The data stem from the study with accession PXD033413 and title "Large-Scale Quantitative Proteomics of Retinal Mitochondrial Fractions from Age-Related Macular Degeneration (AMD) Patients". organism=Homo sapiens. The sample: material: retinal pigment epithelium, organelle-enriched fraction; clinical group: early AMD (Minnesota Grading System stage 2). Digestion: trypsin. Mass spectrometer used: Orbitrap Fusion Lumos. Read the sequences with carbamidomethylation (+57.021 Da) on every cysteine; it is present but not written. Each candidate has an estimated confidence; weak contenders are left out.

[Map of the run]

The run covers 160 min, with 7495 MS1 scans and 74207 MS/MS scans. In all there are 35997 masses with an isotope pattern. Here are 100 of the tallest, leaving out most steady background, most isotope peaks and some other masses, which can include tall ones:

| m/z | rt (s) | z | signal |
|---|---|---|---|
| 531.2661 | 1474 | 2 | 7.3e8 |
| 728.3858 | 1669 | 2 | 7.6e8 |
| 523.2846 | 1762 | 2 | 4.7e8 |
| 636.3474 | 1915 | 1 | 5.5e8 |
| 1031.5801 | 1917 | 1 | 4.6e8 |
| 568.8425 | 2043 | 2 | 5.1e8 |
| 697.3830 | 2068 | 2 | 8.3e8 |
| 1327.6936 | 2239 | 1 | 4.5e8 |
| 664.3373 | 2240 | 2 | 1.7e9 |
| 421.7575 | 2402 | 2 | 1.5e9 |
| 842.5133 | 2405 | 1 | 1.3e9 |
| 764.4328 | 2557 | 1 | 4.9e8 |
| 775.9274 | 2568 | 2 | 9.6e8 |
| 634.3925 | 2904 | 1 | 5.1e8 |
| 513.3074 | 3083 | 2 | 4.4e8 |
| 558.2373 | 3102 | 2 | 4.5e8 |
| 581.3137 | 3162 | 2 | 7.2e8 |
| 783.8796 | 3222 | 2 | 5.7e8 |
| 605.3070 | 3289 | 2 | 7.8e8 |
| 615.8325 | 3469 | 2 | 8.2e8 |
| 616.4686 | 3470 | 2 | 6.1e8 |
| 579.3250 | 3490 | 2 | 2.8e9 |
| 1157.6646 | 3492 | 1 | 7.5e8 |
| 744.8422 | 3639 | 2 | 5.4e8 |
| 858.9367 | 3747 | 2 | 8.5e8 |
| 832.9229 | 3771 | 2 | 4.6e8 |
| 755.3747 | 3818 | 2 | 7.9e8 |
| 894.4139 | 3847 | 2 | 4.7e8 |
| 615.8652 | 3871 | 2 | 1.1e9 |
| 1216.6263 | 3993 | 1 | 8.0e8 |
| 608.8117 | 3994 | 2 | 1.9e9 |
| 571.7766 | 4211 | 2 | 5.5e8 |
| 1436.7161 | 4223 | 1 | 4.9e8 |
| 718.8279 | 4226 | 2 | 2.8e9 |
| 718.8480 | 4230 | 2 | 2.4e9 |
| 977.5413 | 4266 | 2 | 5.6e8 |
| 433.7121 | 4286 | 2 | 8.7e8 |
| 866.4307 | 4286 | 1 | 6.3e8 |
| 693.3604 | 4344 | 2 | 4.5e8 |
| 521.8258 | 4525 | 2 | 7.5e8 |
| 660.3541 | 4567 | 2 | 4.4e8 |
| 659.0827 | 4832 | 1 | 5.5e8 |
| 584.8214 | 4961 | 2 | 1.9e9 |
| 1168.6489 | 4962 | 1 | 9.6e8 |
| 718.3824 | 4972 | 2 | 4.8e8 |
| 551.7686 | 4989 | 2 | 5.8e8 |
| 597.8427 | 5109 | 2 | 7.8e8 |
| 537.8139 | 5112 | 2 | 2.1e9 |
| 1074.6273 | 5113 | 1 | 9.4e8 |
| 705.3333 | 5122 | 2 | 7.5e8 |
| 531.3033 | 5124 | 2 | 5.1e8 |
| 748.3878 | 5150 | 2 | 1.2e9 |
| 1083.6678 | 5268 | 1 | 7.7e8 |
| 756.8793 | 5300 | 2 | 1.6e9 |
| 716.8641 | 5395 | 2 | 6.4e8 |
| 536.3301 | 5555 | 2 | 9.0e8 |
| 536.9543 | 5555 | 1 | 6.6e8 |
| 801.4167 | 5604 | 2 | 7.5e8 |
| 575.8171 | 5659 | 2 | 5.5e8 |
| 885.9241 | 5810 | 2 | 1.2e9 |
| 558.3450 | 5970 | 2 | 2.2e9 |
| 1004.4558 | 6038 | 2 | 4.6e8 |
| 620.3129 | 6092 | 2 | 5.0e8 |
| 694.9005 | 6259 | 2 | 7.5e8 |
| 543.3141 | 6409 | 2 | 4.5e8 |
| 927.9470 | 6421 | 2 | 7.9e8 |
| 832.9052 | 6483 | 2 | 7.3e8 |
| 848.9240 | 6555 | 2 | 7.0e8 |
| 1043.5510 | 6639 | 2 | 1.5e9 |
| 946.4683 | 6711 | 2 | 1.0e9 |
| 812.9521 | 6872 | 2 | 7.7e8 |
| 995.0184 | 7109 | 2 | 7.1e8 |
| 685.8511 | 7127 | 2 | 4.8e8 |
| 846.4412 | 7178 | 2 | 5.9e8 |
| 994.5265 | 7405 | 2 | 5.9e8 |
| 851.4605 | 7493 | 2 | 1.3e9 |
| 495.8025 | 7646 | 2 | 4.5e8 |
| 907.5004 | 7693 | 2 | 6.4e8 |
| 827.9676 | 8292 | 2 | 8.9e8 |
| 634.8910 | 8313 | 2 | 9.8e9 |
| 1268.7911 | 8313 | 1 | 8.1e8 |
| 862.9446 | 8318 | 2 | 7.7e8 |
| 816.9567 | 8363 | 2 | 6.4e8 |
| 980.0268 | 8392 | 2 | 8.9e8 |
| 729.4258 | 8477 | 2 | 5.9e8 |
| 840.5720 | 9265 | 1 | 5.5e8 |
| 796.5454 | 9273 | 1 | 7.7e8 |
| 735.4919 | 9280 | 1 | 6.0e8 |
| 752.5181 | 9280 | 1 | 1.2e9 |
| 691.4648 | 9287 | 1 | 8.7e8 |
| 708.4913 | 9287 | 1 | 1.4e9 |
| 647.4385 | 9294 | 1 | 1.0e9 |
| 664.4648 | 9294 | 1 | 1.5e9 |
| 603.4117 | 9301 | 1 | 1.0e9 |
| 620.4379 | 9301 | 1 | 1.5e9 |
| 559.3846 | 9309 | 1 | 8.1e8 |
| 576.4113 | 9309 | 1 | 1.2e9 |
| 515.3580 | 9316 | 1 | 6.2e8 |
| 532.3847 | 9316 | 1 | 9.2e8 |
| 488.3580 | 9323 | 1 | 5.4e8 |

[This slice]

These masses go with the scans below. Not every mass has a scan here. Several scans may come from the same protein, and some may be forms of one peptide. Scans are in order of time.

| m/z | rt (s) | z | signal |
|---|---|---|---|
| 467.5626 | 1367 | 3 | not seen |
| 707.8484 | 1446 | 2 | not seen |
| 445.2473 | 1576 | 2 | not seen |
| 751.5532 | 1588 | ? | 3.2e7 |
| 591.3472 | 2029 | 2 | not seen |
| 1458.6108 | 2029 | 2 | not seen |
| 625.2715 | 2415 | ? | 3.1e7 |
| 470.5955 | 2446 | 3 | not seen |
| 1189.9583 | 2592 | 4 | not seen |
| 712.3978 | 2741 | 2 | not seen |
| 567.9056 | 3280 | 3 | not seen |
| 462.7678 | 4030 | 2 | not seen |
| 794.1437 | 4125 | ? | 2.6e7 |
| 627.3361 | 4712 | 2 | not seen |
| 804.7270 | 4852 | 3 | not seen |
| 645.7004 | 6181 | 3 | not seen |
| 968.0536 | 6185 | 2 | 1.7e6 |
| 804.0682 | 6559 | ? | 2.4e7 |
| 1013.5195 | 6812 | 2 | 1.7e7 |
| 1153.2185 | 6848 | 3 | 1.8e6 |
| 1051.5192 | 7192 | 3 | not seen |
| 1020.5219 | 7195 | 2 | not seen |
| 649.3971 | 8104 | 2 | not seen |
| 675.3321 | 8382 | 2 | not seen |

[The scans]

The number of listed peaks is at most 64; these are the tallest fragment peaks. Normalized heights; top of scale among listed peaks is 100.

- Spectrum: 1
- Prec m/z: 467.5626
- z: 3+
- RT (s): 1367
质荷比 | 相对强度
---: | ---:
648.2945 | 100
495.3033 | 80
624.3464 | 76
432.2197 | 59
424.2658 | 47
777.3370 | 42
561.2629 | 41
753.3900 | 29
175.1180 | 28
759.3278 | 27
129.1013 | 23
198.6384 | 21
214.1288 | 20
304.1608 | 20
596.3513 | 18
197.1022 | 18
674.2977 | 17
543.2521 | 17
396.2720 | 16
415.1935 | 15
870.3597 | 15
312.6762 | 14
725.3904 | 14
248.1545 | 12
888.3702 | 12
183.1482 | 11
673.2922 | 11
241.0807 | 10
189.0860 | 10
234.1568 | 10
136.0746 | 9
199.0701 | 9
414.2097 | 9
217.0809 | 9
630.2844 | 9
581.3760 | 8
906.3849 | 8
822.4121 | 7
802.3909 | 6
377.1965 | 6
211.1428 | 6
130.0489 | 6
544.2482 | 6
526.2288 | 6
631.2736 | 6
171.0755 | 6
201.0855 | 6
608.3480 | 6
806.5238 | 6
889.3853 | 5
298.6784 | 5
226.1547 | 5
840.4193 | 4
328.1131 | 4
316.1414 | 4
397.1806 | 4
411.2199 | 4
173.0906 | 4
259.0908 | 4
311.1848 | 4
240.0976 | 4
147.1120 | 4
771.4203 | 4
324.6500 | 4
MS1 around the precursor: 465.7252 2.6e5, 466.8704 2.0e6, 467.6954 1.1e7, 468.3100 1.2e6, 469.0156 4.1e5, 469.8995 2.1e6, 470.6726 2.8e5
Call: GRPLAEESEQER (very strong)
Source protein: Solute carrier family 35 member F6 (SLC35F6, Q8N357)
Peak identities: 173.0906 -> AE-CO internal; 175.1180 -> y1; 183.1482 -> PL-CO internal; 189.0860 -> ES-CO internal; 197.1022 -> b2-NH3; 199.0701 -> ES-H2O internal; 201.0855 -> AE internal; 211.1428 -> PL internal; 214.1288 -> b2; 217.0809 -> ES internal; 241.0807 -> EE-H2O internal; 248.1545 -> b5++; 259.0908 -> EE internal; 304.1608 -> y2; 311.1848 -> b3; 312.6762 -> b6++; 316.1414 -> y5-NH3++; 324.6500 -> y5++; 377.1965 -> b7++; 396.2720 -> a4; 411.2199 -> PLAE internal; 414.2097 -> y3-H2O; 415.1935 -> y3-NH3; 424.2658 -> b4; 432.2197 -> y3; 495.3033 -> b5; 543.2521 -> y4-H2O; 561.2629 -> y4; 596.3513 -> a6; 624.3464 -> b6; 630.2844 -> y5-H2O; 631.2736 -> y5-NH3; 648.2945 -> y5; 725.3904 -> a7; 753.3900 -> b7; 759.3278 -> y6-H2O; 777.3370 -> y6; 822.4121 -> b8-H2O; 840.4193 -> b8; 888.3702 -> y7-H2O; 906.3849 -> y7

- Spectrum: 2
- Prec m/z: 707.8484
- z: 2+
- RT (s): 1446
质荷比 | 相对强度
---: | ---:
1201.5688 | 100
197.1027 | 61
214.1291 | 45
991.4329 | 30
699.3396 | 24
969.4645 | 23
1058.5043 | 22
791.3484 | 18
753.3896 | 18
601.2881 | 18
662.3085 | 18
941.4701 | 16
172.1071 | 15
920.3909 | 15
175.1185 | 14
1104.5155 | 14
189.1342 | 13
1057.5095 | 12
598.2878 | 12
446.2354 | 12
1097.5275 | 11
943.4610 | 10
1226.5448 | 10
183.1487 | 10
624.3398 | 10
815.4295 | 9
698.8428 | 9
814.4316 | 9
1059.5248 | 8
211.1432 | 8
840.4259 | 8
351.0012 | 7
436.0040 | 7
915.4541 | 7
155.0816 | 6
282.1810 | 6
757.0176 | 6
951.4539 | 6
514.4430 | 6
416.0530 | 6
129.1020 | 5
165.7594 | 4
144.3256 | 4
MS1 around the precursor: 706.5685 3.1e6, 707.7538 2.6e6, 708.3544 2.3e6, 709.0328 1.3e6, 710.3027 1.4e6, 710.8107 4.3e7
Compared with scan 1, this peptide measures about 14.02 Da heavier. Recurring here: scan 1's b2, b6, b7 and b8. Moved by the same mass: that scan's y1 to 189.1342, y3 to 446.2354, y5 to 662.3085, y6 to 791.3484, y7 to 920.3909.
Call: GRPLAEESEQER(me) (moderate); GRPLAEESEQE(me)R (very weak)
Same sequence; the site is what is uncertain.
Source protein: Solute carrier family 35 member F6 (SLC35F6, Q8N357)
Peak identities, assuming the first: 172.1071 -> y1-NH3; 183.1487 -> PL-CO internal; 189.1342 -> y1; 197.1027 -> b2-NH3; 211.1432 -> PL internal; 214.1291 -> b2; 282.1810 -> PLA internal; 446.2354 -> y3; 601.2881 -> y10++; 624.3398 -> b6; 662.3085 -> y5; 698.8428 -> precursor-H2O++; 699.3396 -> precursor-NH3++; 753.3896 -> b7; 791.3484 -> y6; 840.4259 -> b8; 920.3909 -> y7; 941.4701 -> a9; 951.4539 -> b9-H2O; 969.4645 -> b9; 991.4329 -> y8; 1097.5275 -> b10; 1104.5155 -> y9; 1201.5688 -> y10

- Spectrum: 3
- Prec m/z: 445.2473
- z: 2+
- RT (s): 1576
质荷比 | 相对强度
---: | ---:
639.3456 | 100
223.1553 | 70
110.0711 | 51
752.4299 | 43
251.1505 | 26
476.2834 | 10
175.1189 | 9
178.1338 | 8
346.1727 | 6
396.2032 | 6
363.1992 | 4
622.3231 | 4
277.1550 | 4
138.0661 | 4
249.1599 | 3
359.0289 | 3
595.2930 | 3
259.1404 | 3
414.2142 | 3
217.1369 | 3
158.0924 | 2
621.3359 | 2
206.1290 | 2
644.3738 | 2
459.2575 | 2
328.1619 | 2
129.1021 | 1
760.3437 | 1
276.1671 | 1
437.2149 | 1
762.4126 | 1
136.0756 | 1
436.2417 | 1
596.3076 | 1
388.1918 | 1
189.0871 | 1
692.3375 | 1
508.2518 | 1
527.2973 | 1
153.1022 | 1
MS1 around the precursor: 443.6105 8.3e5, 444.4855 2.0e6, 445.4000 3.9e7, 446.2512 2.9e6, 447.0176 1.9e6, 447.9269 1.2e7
Call: HIYLSTR (very strong)
Source protein: NADH-cytochrome b5 reductase 1 (CYB5R1, Q9UHQ9)
Peak identities: 110.0711 -> H immonium; 136.0756 -> Y immonium; 158.0924 -> y1-NH3; 175.1189 -> y1; 189.0871 -> ST internal; 223.1553 -> a2; 249.1599 -> IY-CO internal; 251.1505 -> b2; 259.1404 -> y2-NH3; 276.1671 -> y2; 277.1550 -> IY internal; 346.1727 -> y3-NH3; 363.1992 -> y3; 396.2032 -> b3-H2O; 414.2142 -> b3; 436.2417 -> precursor-H2O++; 459.2575 -> y4-NH3; 476.2834 -> y4; 527.2973 -> b4; 621.3359 -> y5-H2O; 622.3231 -> y5-NH3; 639.3456 -> y5; 752.4299 -> y6

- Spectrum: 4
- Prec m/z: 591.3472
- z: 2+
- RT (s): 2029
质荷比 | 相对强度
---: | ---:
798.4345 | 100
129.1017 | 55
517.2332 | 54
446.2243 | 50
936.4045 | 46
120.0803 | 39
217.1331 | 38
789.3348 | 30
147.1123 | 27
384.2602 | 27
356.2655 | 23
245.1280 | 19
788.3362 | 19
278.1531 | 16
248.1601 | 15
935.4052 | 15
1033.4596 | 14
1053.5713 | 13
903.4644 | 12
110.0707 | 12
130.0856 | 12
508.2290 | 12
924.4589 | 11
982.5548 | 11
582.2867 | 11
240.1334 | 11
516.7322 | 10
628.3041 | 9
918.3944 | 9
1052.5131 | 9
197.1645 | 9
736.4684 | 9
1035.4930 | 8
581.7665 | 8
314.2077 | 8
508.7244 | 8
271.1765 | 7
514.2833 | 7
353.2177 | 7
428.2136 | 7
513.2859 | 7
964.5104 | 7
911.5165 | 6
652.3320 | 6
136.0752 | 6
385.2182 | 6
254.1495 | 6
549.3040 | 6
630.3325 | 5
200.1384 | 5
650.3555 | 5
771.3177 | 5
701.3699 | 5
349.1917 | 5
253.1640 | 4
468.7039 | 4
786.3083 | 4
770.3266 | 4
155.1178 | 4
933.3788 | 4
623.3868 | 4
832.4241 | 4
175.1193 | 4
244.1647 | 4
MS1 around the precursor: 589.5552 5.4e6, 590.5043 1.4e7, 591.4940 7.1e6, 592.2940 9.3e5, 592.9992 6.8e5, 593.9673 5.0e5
Call: KAAIPAALPSDK (very strong)
Source protein: Sterol 26-hydroxylase, mitochondrial (CYP27A1, Q02318)
Peak identities: 129.1017 -> y1-H2O; 130.0856 -> y1-NH3; 147.1123 -> y1; 200.1384 -> b2; 240.1334 -> PAA internal; 253.1640 -> b3-H2O; 254.1495 -> b3-NH3; 271.1765 -> b3; 353.2177 -> AAIP internal; 356.2655 -> a4; 384.2602 -> b4; 428.2136 -> y4-H2O; 446.2243 -> y4; 623.3868 -> b7; 736.4684 -> b8; 798.4345 -> y8; 911.5165 -> y9; 982.5548 -> y10

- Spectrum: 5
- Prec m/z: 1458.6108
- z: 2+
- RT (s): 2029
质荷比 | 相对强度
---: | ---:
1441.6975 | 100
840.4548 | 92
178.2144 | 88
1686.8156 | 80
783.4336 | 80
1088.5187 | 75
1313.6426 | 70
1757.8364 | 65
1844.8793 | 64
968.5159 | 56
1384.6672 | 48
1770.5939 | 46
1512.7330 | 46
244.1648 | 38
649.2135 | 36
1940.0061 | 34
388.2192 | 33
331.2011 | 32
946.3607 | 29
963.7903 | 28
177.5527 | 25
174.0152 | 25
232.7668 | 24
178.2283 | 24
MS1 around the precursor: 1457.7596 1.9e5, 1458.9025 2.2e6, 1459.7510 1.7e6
Call: YGSDDECSSASASSAGAGSNSGAGPGGALGSPK (strong)
Source protein: Transmembrane and coiled-coil domains protein 2 (TMCC2, O75069)
Peak identities: 244.1648 -> y2; 331.2011 -> y3; 388.2192 -> y4; 649.2135 -> b6-H2O; 783.4336 -> y9; 840.4548 -> y10; 968.5159 -> y12; 1313.6426 -> y16; 1384.6672 -> y17; 1441.6975 -> y18; 1512.7330 -> y19; 1686.8156 -> y21; 1757.8364 -> y22; 1844.8793 -> y23

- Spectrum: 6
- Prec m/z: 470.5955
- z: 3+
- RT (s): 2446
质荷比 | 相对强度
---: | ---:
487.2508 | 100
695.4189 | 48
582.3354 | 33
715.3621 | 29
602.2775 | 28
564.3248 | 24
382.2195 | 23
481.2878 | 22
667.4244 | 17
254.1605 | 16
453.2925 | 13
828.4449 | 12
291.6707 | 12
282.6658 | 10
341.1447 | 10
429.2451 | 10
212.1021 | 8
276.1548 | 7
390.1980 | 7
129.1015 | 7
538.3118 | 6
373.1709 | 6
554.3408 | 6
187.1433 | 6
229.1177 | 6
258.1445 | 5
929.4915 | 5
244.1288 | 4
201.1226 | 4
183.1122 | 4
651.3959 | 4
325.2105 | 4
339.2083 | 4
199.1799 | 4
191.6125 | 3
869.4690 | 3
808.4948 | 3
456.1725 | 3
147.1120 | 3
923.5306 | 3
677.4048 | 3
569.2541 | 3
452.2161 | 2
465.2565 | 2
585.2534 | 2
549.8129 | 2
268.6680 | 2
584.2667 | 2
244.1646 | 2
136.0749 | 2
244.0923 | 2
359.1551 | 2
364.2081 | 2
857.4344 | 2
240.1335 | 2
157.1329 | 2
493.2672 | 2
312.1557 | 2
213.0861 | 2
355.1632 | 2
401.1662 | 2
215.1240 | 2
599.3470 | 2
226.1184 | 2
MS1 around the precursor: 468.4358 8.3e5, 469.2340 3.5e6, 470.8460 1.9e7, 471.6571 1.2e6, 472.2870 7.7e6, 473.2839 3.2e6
Call: RPQVTLLDPNEK (very strong)
Source protein: NADH-cytochrome b5 reductase 1 (CYB5R1, Q9UHQ9)
Peak identities: 129.1015 -> y1-H2O; 147.1120 -> y1; 183.1122 -> VT-H2O internal; 191.6125 -> b3++; 201.1226 -> VT internal; 212.1021 -> PN internal; 213.0861 -> DP internal; 226.1184 -> PQ internal; 229.1177 -> LD internal; 244.0923 -> NE internal; 244.1288 -> y4++; 254.1605 -> b2; 258.1445 -> y2-H2O; 276.1548 -> y2; 282.6658 -> b5-H2O++; 291.6707 -> b5++; 339.2083 -> b6-H2O++; 341.1447 -> PNE internal; 364.2081 -> b3-H2O; 373.1709 -> y3-NH3; 382.2195 -> b3; 390.1980 -> y3; 453.2925 -> a4; 456.1725 -> DPNE internal; 481.2878 -> b4; 487.2508 -> y4; 554.3408 -> a5; 564.3248 -> b5-H2O; 582.3354 -> b5; 584.2667 -> y5-H2O; 585.2534 -> y5-NH3; 602.2775 -> y5; 667.4244 -> a6; 677.4048 -> b6-H2O; 695.4189 -> b6; 715.3621 -> y6; 828.4449 -> y7; 923.5306 -> b8; 929.4915 -> y8

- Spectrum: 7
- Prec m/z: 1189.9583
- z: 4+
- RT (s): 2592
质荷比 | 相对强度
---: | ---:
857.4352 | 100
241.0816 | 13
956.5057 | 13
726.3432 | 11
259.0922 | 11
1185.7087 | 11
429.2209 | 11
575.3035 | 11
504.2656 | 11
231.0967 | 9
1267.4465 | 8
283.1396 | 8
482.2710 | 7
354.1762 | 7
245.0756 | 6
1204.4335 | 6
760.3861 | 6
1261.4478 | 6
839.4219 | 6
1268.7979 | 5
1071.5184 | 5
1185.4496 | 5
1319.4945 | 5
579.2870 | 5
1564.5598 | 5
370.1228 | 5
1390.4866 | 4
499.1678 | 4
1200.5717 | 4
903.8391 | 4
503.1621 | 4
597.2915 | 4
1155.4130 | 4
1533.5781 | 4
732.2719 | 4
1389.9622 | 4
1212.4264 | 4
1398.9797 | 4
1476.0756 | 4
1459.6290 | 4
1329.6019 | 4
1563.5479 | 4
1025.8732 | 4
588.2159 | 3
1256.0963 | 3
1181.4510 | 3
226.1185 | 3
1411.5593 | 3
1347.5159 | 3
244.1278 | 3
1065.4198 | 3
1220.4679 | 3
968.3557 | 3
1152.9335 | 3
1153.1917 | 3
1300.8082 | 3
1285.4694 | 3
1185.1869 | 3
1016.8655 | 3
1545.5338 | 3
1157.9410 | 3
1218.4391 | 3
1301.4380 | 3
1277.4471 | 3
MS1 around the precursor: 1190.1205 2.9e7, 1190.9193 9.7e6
Call: not identified

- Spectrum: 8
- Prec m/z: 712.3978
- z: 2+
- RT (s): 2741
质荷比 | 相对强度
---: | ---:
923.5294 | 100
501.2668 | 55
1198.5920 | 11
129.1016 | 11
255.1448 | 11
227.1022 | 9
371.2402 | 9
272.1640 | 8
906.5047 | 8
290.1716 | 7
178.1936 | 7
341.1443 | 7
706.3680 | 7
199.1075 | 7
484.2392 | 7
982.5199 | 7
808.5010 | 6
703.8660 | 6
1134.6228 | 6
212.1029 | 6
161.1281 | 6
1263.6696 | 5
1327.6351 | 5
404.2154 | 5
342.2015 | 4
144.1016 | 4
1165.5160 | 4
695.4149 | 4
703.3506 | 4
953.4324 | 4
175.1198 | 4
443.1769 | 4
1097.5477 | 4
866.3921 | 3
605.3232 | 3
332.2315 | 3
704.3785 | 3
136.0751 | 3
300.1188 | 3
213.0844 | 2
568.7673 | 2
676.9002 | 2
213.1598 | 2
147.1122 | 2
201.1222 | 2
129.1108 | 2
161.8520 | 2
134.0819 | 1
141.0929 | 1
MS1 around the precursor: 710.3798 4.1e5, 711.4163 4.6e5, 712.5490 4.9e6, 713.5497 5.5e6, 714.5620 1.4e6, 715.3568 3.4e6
Against scan 6, the neutral mass is about 14.02 Da heavier. Recurring here: scan 6's b6, b8 and y1. Moved by the same mass: scan 6's y2 to 290.1716, y3 to 404.2154, y4 to 501.2668.
Call: RPQVTLLDPNE(me)K (weak); RPQVTLLDPNEK(me) (very weak)
Same sequence; the site is what is uncertain.
Source protein: NADH-cytochrome b5 reductase 1 (CYB5R1, Q9UHQ9)
Peak identities, assuming the first: 129.1016 -> y1-H2O; 147.1122 -> y1; 201.1222 -> VT internal; 212.1029 -> PN internal; 213.0844 -> DP internal; 272.1640 -> y2-H2O; 290.1716 -> y2; 342.2015 -> LLD internal; 404.2154 -> y3; 484.2392 -> y4-NH3; 501.2668 -> y4; 695.4149 -> b6; 808.5010 -> b7; 906.5047 -> b8-NH3; 923.5294 -> b8; 1134.6228 -> b10

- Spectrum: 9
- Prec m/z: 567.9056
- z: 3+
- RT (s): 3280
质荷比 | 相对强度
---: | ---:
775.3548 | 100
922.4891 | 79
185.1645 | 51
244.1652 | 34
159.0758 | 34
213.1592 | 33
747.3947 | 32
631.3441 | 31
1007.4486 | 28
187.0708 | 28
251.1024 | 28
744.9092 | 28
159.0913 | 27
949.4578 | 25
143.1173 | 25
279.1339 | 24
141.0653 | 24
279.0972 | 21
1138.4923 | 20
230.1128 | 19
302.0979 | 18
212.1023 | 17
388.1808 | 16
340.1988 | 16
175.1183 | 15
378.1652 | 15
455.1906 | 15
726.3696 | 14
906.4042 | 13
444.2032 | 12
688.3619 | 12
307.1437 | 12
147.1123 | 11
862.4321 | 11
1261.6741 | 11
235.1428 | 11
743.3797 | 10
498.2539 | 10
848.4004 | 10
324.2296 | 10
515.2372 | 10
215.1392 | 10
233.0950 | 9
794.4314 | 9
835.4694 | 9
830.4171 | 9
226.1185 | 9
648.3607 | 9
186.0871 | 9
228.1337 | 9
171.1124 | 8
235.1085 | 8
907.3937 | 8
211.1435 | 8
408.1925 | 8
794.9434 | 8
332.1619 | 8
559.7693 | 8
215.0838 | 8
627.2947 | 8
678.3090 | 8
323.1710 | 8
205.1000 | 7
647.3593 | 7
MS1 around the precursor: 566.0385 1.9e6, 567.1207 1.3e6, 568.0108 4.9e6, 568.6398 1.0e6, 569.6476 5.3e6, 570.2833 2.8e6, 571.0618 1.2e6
Call: GEDYVMTMPYAHCK (very strong)
Source protein: Oxysterol-binding protein-related protein 8 (OSBPL8, Q9BZF1)
Peak identities: 147.1123 -> y1; 159.0758 -> a2; 187.0708 -> b2; 302.0979 -> b3; 307.1437 -> y2; 332.1619 -> VMT internal; 378.1652 -> DYV internal; 388.1808 -> y6++; 444.2032 -> y3; 515.2372 -> y4; 678.3090 -> y5; 775.3548 -> y6; 906.4042 -> y7; 1007.4486 -> y8; 1138.4923 -> y9

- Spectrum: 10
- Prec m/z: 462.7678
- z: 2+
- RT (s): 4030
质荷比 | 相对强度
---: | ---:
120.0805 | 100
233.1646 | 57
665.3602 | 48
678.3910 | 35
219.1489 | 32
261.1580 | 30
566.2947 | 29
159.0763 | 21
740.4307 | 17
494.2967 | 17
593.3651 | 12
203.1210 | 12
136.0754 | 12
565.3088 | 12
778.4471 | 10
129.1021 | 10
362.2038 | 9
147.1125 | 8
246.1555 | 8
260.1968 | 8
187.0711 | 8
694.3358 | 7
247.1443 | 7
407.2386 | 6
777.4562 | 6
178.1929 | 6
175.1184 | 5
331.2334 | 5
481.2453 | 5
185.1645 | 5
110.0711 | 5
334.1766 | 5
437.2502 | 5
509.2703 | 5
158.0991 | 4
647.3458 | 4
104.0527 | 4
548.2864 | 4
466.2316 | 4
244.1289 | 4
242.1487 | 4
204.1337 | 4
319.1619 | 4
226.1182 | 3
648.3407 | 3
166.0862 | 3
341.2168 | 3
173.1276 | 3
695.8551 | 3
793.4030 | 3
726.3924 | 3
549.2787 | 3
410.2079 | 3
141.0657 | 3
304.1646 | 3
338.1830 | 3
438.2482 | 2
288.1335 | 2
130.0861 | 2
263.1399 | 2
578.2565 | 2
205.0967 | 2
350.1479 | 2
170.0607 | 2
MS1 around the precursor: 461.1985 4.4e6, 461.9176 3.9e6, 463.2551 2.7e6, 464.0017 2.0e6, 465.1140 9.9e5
Call: FVLQVYR (very strong)
Source protein: Non-lysosomal glucosylceramidase (GBA2, Q9HCG7)
Peak identities: 120.0805 -> F immonium; 136.0754 -> Y immonium; 175.1184 -> y1; 219.1489 -> a2; 247.1443 -> b2; 338.1830 -> y2; 341.2168 -> VLQ internal; 437.2502 -> y3; 548.2864 -> y4-NH3; 565.3088 -> y4; 678.3910 -> y5; 777.4562 -> y6
Likely interfering peptide: FLVGFTNK/2 at m/z 463.26, with 147.1125 -> y1; 261.1580 -> b2; 362.2038 -> y3; 509.2703 -> y4; 566.2947 -> y5; 665.3602 -> b6; 778.4471 -> y7

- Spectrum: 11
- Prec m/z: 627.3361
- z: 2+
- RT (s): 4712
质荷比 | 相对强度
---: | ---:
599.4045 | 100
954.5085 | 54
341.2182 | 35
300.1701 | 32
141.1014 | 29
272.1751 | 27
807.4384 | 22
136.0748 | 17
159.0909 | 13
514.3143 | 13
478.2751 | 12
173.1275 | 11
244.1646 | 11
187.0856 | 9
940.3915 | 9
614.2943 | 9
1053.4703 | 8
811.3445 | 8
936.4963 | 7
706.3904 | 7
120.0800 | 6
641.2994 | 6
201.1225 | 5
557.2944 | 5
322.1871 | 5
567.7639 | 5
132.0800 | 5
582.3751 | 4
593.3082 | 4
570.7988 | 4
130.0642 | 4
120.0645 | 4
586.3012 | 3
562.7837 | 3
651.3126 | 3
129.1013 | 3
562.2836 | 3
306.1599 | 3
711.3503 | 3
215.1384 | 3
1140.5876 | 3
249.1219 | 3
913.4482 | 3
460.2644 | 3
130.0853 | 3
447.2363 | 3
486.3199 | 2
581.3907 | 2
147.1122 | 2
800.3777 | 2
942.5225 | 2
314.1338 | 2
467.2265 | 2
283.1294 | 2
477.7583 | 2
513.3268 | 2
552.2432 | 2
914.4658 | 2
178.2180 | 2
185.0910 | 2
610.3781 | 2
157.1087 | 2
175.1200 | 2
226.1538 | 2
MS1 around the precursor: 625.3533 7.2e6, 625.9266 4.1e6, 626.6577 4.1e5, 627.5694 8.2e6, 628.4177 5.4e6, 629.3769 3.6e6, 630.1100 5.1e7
Call: LWFTLDHPPK (very strong)
Source protein: NADH-cytochrome b5 reductase 1 (CYB5R1, Q9UHQ9)
Peak identities: 120.0800 -> F immonium; 129.1013 -> y1-H2O; 130.0853 -> y1-NH3; 147.1122 -> y1; 159.0909 -> W immonium; 215.1384 -> TL internal; 226.1538 -> y2-H2O; 244.1646 -> y2; 249.1219 -> FT internal; 272.1751 -> a2; 300.1701 -> b2; 341.2182 -> y3; 447.2363 -> b3; 460.2644 -> y4-H2O; 467.2265 -> TLDH internal; 477.7583 -> y8++; 478.2751 -> y4; 562.2836 -> y9-NH3++; 562.7837 -> y9-NH3++ iso1; 570.7988 -> y9++; 593.3082 -> y5; 706.3904 -> y6; 807.4384 -> y7; 913.4482 -> b7; 936.4963 -> y8-H2O; 954.5085 -> y8; 1140.5876 -> y9

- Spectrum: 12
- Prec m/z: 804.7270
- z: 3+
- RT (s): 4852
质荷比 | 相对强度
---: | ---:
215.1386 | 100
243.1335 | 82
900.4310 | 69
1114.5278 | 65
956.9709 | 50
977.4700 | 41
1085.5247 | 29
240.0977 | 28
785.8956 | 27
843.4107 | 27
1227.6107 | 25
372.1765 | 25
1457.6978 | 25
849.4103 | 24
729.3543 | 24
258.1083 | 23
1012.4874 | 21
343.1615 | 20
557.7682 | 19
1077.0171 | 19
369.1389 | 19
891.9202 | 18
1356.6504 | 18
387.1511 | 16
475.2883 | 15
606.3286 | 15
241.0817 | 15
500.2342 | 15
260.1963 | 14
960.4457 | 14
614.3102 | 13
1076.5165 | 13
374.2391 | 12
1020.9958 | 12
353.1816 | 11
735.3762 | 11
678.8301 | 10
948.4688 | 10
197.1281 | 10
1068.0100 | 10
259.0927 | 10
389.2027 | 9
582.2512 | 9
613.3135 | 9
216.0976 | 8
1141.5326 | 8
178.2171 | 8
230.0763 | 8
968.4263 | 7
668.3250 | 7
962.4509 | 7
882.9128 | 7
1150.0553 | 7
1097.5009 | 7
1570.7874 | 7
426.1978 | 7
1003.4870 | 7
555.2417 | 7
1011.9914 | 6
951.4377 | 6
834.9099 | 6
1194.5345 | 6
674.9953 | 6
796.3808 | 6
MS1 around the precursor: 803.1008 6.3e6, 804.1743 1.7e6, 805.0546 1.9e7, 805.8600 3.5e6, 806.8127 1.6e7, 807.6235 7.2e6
Call: LEEQLNDLTELHQNEMTNLK (very strong)
Source protein: Transmembrane and coiled-coil domains protein 2 (TMCC2, O75069)
Peak identities: 215.1386 -> a2; 216.0976 -> TN internal; 230.0763 -> ND internal; 240.0977 -> EQ-H2O internal; 241.0817 -> EE-H2O internal; 243.1335 -> b2; 258.1083 -> EQ internal; 259.0927 -> EE internal; 260.1963 -> y2; 343.1615 -> LND internal; 369.1389 -> EEQ-H2O internal; 372.1765 -> b3; 374.2391 -> y3; 387.1511 -> EEQ internal; 475.2883 -> y4; 500.2342 -> b4; 557.7682 -> y9++; 606.3286 -> y5; 613.3135 -> b5; 614.3102 -> y10++; 678.8301 -> y11++; 729.3543 -> y12++; 735.3762 -> y6; 785.8956 -> y13++; 843.4107 -> y14++; 849.4103 -> y7; 891.9202 -> y15-NH3++; 900.4310 -> y15++; 948.4688 -> y16-NH3++; 956.9709 -> y16++; 960.4457 -> y8-NH3; 977.4700 -> y8; 1011.9914 -> y17-H2O++; 1012.4874 -> y17-NH3++; 1020.9958 -> y17++; 1076.5165 -> y18-H2O++; 1077.0171 -> y18-NH3++; 1085.5247 -> y18++; 1097.5009 -> y9-NH3; 1114.5278 -> y9; 1141.5326 -> y19-NH3++; 1150.0553 -> y19++; 1227.6107 -> y10; 1356.6504 -> y11; 1457.6978 -> y12; 1570.7874 -> y13

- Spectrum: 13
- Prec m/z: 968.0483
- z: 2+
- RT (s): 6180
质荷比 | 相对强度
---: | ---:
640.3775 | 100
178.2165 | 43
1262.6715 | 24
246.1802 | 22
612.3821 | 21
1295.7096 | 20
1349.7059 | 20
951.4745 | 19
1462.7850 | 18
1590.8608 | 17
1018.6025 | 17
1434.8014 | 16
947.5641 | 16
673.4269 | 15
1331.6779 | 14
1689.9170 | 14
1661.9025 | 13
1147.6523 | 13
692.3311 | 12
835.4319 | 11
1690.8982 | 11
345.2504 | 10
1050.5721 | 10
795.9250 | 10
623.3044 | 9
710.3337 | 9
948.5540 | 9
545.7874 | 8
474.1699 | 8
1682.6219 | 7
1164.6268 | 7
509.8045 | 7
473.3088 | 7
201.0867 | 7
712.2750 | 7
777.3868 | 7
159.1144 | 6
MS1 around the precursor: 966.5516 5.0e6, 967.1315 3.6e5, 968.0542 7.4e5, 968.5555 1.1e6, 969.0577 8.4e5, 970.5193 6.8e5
Call: RAELGLPPLAEDSIQVVK (very strong)
Source protein: Striatin-interacting protein 2 (STRIP2, Q9ULQ0)
Peak identities: 201.0867 -> AE internal; 246.1802 -> y2; 345.2504 -> y3; 473.3088 -> y4; 509.8045 -> b10++; 612.3821 -> a6; 623.3044 -> PPLAED internal; 640.3775 -> b6; 673.4269 -> y6; 795.9250 -> b15++; 947.5641 -> b9; 1018.6025 -> b10; 1147.6523 -> b11; 1262.6715 -> b12; 1295.7096 -> y12; 1331.6779 -> b13-H2O; 1349.7059 -> b13; 1434.8014 -> a14; 1462.7850 -> b14; 1590.8608 -> b15; 1689.9170 -> b16

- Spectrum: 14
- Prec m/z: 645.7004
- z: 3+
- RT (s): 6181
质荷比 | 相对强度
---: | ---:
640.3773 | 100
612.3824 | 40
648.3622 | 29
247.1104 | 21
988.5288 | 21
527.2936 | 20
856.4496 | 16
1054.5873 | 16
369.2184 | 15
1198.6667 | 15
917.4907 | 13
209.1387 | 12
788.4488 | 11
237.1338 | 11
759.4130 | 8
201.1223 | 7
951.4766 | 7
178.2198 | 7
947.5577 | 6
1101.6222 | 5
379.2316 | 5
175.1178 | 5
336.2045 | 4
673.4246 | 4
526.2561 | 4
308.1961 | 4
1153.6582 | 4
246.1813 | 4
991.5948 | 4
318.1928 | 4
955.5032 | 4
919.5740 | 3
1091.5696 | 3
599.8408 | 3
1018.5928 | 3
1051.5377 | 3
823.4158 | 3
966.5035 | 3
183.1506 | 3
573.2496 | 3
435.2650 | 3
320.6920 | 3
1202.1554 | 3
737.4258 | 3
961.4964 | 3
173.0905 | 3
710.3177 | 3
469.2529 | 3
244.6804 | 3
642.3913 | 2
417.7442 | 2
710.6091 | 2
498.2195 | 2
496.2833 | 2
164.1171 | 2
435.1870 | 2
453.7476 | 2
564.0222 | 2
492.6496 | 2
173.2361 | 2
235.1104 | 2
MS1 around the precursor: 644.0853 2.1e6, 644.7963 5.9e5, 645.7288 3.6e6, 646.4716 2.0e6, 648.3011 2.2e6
Same neutral mass as scan 13, in a different charge state and at about the same time. Recurring here: that scan's b6, b9, b10, y2 and y6.
Call: RAELGLPPLAEDSIQVVK (very strong)
Source protein: Striatin-interacting protein 2 (STRIP2, Q9ULQ0)
Peak identities: 201.1223 -> SI internal; 246.1813 -> y2; 308.1961 -> LPP internal; 320.6920 -> b6++; 369.2184 -> b7++; 379.2316 -> PPLA internal; 417.7442 -> b8++; 527.2936 -> b5; 599.8408 -> y11++; 612.3824 -> a6; 640.3773 -> b6; 648.3622 -> y12++; 673.4246 -> y6; 737.4258 -> b7; 788.4488 -> y7; 917.4907 -> y8; 919.5740 -> a9; 947.5577 -> b9; 988.5288 -> y9; 1018.5928 -> b10; 1101.6222 -> y10; 1198.6667 -> y11

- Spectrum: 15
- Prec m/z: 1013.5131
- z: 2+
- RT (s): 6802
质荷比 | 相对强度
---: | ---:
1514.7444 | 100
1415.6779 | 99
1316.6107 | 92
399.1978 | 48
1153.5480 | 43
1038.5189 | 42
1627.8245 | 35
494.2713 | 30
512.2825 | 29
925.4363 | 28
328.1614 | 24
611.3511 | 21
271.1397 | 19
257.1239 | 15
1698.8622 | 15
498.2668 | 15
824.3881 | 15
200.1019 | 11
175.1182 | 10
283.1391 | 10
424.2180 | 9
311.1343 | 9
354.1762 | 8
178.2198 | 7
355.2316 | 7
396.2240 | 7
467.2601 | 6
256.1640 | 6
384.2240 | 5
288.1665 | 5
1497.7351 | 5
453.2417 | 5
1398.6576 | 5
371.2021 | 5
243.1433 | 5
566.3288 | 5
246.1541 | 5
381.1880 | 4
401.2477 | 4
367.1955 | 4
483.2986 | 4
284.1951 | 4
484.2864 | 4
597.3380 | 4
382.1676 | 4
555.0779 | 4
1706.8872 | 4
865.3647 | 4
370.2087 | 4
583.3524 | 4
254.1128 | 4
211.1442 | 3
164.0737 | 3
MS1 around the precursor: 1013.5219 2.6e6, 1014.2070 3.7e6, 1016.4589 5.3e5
Call: GAQAAIVVYDITNTDTFAR (very strong)
Source protein: Ras-related protein Rab-5C (RAB5C, P51148)
Peak identities: 175.1182 -> y1; 200.1019 -> AQ internal; 246.1541 -> y2; 256.1640 -> AAI internal; 257.1239 -> b3; 271.1397 -> AQA internal; 284.1951 -> AIV internal; 311.1343 -> b4-NH3; 328.1614 -> b4; 355.2316 -> AAIV internal; 371.2021 -> a5; 381.1880 -> b5-H2O; 382.1676 -> b5-NH3; 384.2240 -> QAAI internal; 399.1978 -> b5; 484.2864 -> a6; 494.2713 -> y4; 512.2825 -> b6; 583.3524 -> a7; 611.3511 -> b7; 824.3881 -> y7; 925.4363 -> y8; 1038.5189 -> y9; 1153.5480 -> y10; 1316.6107 -> y11; 1398.6576 -> y12-NH3; 1415.6779 -> y12; 1514.7444 -> y13; 1627.8245 -> y14; 1698.8622 -> y15

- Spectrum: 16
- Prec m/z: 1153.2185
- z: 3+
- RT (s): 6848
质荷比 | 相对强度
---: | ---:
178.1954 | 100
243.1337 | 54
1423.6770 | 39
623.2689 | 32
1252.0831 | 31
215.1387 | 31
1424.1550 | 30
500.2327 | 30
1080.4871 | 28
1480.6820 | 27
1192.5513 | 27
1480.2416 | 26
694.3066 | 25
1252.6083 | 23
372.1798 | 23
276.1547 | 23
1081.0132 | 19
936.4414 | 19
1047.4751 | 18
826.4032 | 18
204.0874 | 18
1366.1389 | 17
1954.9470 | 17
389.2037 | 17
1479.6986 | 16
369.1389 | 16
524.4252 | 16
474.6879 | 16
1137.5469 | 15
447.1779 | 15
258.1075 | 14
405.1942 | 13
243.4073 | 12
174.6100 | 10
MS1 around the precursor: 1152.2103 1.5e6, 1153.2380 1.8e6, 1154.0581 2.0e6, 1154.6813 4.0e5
Against scan 12, the neutral mass is about 1045.47 Da heavier. Shared peaks include that scan's b2, b3 and b4. Moved by the same mass, divided by the ion's charge: that scan's y9++ to 1080.4871 (y18++ here), y12++ to 1252.0831 (y21++ here), y14++ to 1366.1389 (y23++ here), y16++ to 1479.6986 (y25++ here).
Call: LEEQLNDLTELHQNEMTNLKQELASMEEK (strong)
Source protein: Transmembrane and coiled-coil domains protein 2 (TMCC2, O75069)
Peak identities: 215.1387 -> a2; 243.1337 -> b2; 258.1075 -> EQ internal; 276.1547 -> y2; 372.1798 -> b3; 405.1942 -> y3; 500.2327 -> b4; 623.2689 -> y5; 694.3066 -> y6; 826.4032 -> y14++; 936.4414 -> y8; 1047.4751 -> y9-NH3; 1080.4871 -> y18++; 1192.5513 -> y20-H2O++; 1252.0831 -> y21++; 1252.6083 -> b21-H2O++; 1366.1389 -> y23++; 1479.6986 -> y25++

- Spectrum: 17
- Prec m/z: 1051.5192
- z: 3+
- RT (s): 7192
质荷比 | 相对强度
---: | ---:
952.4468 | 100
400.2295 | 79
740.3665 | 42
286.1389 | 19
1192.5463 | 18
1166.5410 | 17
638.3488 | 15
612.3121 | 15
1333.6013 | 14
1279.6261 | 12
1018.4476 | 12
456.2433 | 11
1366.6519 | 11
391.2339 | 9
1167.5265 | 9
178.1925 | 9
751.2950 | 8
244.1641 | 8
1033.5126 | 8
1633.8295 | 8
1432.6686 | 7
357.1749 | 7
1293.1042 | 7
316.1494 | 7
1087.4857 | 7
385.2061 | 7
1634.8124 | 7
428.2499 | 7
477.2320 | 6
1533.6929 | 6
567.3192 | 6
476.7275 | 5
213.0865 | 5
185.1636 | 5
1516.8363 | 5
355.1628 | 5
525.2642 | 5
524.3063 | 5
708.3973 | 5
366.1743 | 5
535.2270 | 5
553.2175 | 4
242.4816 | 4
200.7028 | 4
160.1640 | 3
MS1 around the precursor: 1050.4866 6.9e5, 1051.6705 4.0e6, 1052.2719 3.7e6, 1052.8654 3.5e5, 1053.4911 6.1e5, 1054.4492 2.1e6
Call: GDLVALSLPAGHGDTDGPISLDVPDGAPDPQR (strong)
Source protein: Transmembrane and coiled-coil domains protein 2 (TMCC2, O75069)
Peak identities: 213.0865 -> PD internal; 286.1389 -> b3; 316.1494 -> SLD internal; 385.2061 -> b4; 400.2295 -> y3; 428.2499 -> a5; 456.2433 -> b5; 476.7275 -> y9++; 477.2320 -> y9++ iso1; 535.2270 -> PAGHGD internal; 612.3121 -> y5; 638.3488 -> b7-H2O; 740.3665 -> y7; 952.4468 -> y9; 1033.5126 -> y10-H2O; 1166.5410 -> y11; 1192.5463 -> y24++; 1279.6261 -> y12; 1366.6519 -> y13; 1633.8295 -> y16

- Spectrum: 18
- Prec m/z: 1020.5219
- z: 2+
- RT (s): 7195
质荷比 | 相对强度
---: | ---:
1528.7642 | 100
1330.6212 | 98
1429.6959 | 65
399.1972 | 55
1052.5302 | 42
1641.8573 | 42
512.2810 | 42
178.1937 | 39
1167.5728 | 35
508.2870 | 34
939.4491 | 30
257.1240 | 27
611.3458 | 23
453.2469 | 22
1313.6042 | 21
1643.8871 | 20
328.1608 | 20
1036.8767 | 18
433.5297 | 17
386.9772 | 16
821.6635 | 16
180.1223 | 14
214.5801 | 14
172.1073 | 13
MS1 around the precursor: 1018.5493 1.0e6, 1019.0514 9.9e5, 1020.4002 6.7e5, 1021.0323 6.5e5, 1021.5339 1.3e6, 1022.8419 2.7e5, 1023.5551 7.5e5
Relative to scan 15, this peptide measures about 14.02 Da heavier. Shared peaks include that scan's b3, b4, b5, b6 and b7. Moved by the same mass: that scan's y4 to 508.2870, y8 to 939.4491, y9 to 1052.5302, y10 to 1167.5728, y11 to 1330.6212.
Call: GAQAAIVVYDITNTDTFAR(me) (moderate)
Source protein: Ras-related protein Rab-5C (RAB5C, P51148), if the peptide is right
Peak identities: 172.1073 -> y1-NH3; 257.1240 -> b3; 328.1608 -> b4; 399.1972 -> b5; 508.2870 -> y4; 512.2810 -> b6; 611.3458 -> b7; 939.4491 -> y8; 1052.5302 -> y9; 1167.5728 -> y10; 1313.6042 -> y11-NH3; 1330.6212 -> y11; 1429.6959 -> y12; 1528.7642 -> y13; 1641.8573 -> y14

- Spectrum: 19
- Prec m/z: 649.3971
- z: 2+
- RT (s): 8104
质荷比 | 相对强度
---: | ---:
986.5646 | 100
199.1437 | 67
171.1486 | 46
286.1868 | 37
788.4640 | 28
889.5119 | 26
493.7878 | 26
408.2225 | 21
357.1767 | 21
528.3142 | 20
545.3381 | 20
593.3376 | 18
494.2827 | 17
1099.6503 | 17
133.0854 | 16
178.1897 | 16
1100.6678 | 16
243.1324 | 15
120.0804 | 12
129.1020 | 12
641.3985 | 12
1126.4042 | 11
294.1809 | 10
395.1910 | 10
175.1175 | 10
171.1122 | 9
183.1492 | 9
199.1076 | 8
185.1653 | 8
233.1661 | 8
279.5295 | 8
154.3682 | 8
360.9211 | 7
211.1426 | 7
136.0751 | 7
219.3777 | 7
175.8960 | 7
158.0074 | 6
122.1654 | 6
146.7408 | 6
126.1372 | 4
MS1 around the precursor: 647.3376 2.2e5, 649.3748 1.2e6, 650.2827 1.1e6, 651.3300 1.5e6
Call: VVLPTFILEPR(me) (weak); VVLPTFILE(me)PR (very weak)
Same sequence; the site is what is uncertain.
Source protein: Oxysterol-binding protein-related protein 8 (OSBPL8, Q9BZF1), if the peptide is right
Peak identities, assuming the first: 120.0804 -> F immonium; 171.1122 -> PT-CO internal; 171.1486 -> a2; 183.1492 -> LP-CO internal; 199.1076 -> PT internal; 199.1437 -> b2; 211.1426 -> LP internal; 243.1324 -> LE internal; 286.1868 -> y2; 493.7878 -> y8++; 528.3142 -> y4; 641.3985 -> y5; 788.4640 -> y6; 889.5119 -> y7; 986.5646 -> y8; 1099.6503 -> y9

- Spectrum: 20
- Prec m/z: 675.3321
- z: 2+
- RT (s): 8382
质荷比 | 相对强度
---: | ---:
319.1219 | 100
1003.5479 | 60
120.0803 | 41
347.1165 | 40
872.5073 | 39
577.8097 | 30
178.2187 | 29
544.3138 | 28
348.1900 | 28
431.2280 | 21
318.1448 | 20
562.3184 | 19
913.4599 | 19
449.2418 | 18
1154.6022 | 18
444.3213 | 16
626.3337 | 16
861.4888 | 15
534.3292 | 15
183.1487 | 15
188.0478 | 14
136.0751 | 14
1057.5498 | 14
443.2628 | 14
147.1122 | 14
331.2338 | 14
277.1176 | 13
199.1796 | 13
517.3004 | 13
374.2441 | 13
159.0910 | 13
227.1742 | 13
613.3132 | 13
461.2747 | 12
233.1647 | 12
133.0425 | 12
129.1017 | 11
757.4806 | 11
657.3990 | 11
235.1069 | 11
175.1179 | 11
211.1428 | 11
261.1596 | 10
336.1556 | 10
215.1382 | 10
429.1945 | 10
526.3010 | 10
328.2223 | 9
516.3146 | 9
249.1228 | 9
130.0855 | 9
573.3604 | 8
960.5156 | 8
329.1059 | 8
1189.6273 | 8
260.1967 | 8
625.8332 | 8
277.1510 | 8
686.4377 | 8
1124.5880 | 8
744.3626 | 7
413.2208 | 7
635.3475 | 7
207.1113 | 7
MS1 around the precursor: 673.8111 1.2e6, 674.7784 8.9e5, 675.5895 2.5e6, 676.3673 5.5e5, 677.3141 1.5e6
Call: CWMDALELALK (very strong)
Source protein: Oxysterol-binding protein-related protein 8 (OSBPL8, Q9BZF1)
Peak identities: 129.1017 -> y1-H2O; 130.0855 -> y1-NH3; 133.0425 -> a1; 147.1122 -> y1; 159.0910 -> W immonium; 260.1967 -> y2; 319.1219 -> a2; 329.1059 -> b2-H2O; 331.2338 -> y3; 347.1165 -> b2; 429.1945 -> DALE internal; 444.3213 -> y4; 573.3604 -> y5; 686.4377 -> y6; 757.4806 -> y7; 872.5073 -> y8; 1003.5479 -> y9; 1189.6273 -> y10

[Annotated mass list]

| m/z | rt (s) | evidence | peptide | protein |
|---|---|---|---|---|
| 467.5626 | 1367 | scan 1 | GRPLAEESEQER | SLC35F6 |
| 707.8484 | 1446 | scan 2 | GRPLAEESEQER(me) (site uncertain) | SLC35F6 |
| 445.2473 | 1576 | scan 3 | HIYLSTR | CYB5R1 |
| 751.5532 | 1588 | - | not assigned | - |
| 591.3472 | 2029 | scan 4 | KAAIPAALPSDK | CYP27A1 |
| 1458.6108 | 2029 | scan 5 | YGSDDECSSASASSAGAGSNSGAGPGGALGSPK | TMCC2 |
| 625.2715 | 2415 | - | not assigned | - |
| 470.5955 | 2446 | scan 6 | RPQVTLLDPNEK | CYB5R1 |
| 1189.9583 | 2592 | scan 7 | not assigned | - |
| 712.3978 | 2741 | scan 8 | RPQVTLLDPNE(me)K (site uncertain) | CYB5R1 |
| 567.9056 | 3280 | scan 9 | GEDYVMTMPYAHCK | OSBPL8 |
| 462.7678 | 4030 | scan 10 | FVLQVYR | GBA2 |
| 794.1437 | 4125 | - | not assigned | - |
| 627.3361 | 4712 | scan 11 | LWFTLDHPPK | CYB5R1 |
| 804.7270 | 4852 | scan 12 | LEEQLNDLTELHQNEMTNLK | TMCC2 |
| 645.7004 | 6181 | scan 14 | RAELGLPPLAEDSIQVVK | STRIP2 |
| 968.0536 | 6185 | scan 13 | RAELGLPPLAEDSIQVVK | STRIP2 |
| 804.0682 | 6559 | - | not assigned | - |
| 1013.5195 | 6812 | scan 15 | GAQAAIVVYDITNTDTFAR | RAB5C |
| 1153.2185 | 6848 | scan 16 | LEEQLNDLTELHQNEMTNLKQELASMEEK | TMCC2 |
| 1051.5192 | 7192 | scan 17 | GDLVALSLPAGHGDTDGPISLDVPDGAPDPQR | TMCC2 |
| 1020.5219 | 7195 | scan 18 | GAQAAIVVYDITNTDTFAR(me) (uncertain) | RAB5C, if the peptide is right |
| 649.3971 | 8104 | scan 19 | VVLPTFILEPR(me) (uncertain) | OSBPL8, if the peptide is right |
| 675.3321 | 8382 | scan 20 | CWMDALELALK | OSBPL8 |

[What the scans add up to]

- Scans 3, 6, 8 and 11: 3 peptides of NADH-cytochrome b5 reductase 1 (CYB5R1, Q9UHQ9). These scans cover residues 35-46, 82-88 and 239-248 of its 305 residues.
- Scans 5, 12, 16 and 17: 4 peptides of Transmembrane and coiled-coil domains protein 2 (TMCC2, O75069). These scans cover residues 253-284, 473-505 and 565-593 of its 709 residues.
- Scans 9 and 20: 2 peptides of Oxysterol-binding protein-related protein 8 (OSBPL8, Q9BZF1). These scans cover residues 255-265 and 563-576 of its 889 residues. Scan 19 may belong here too.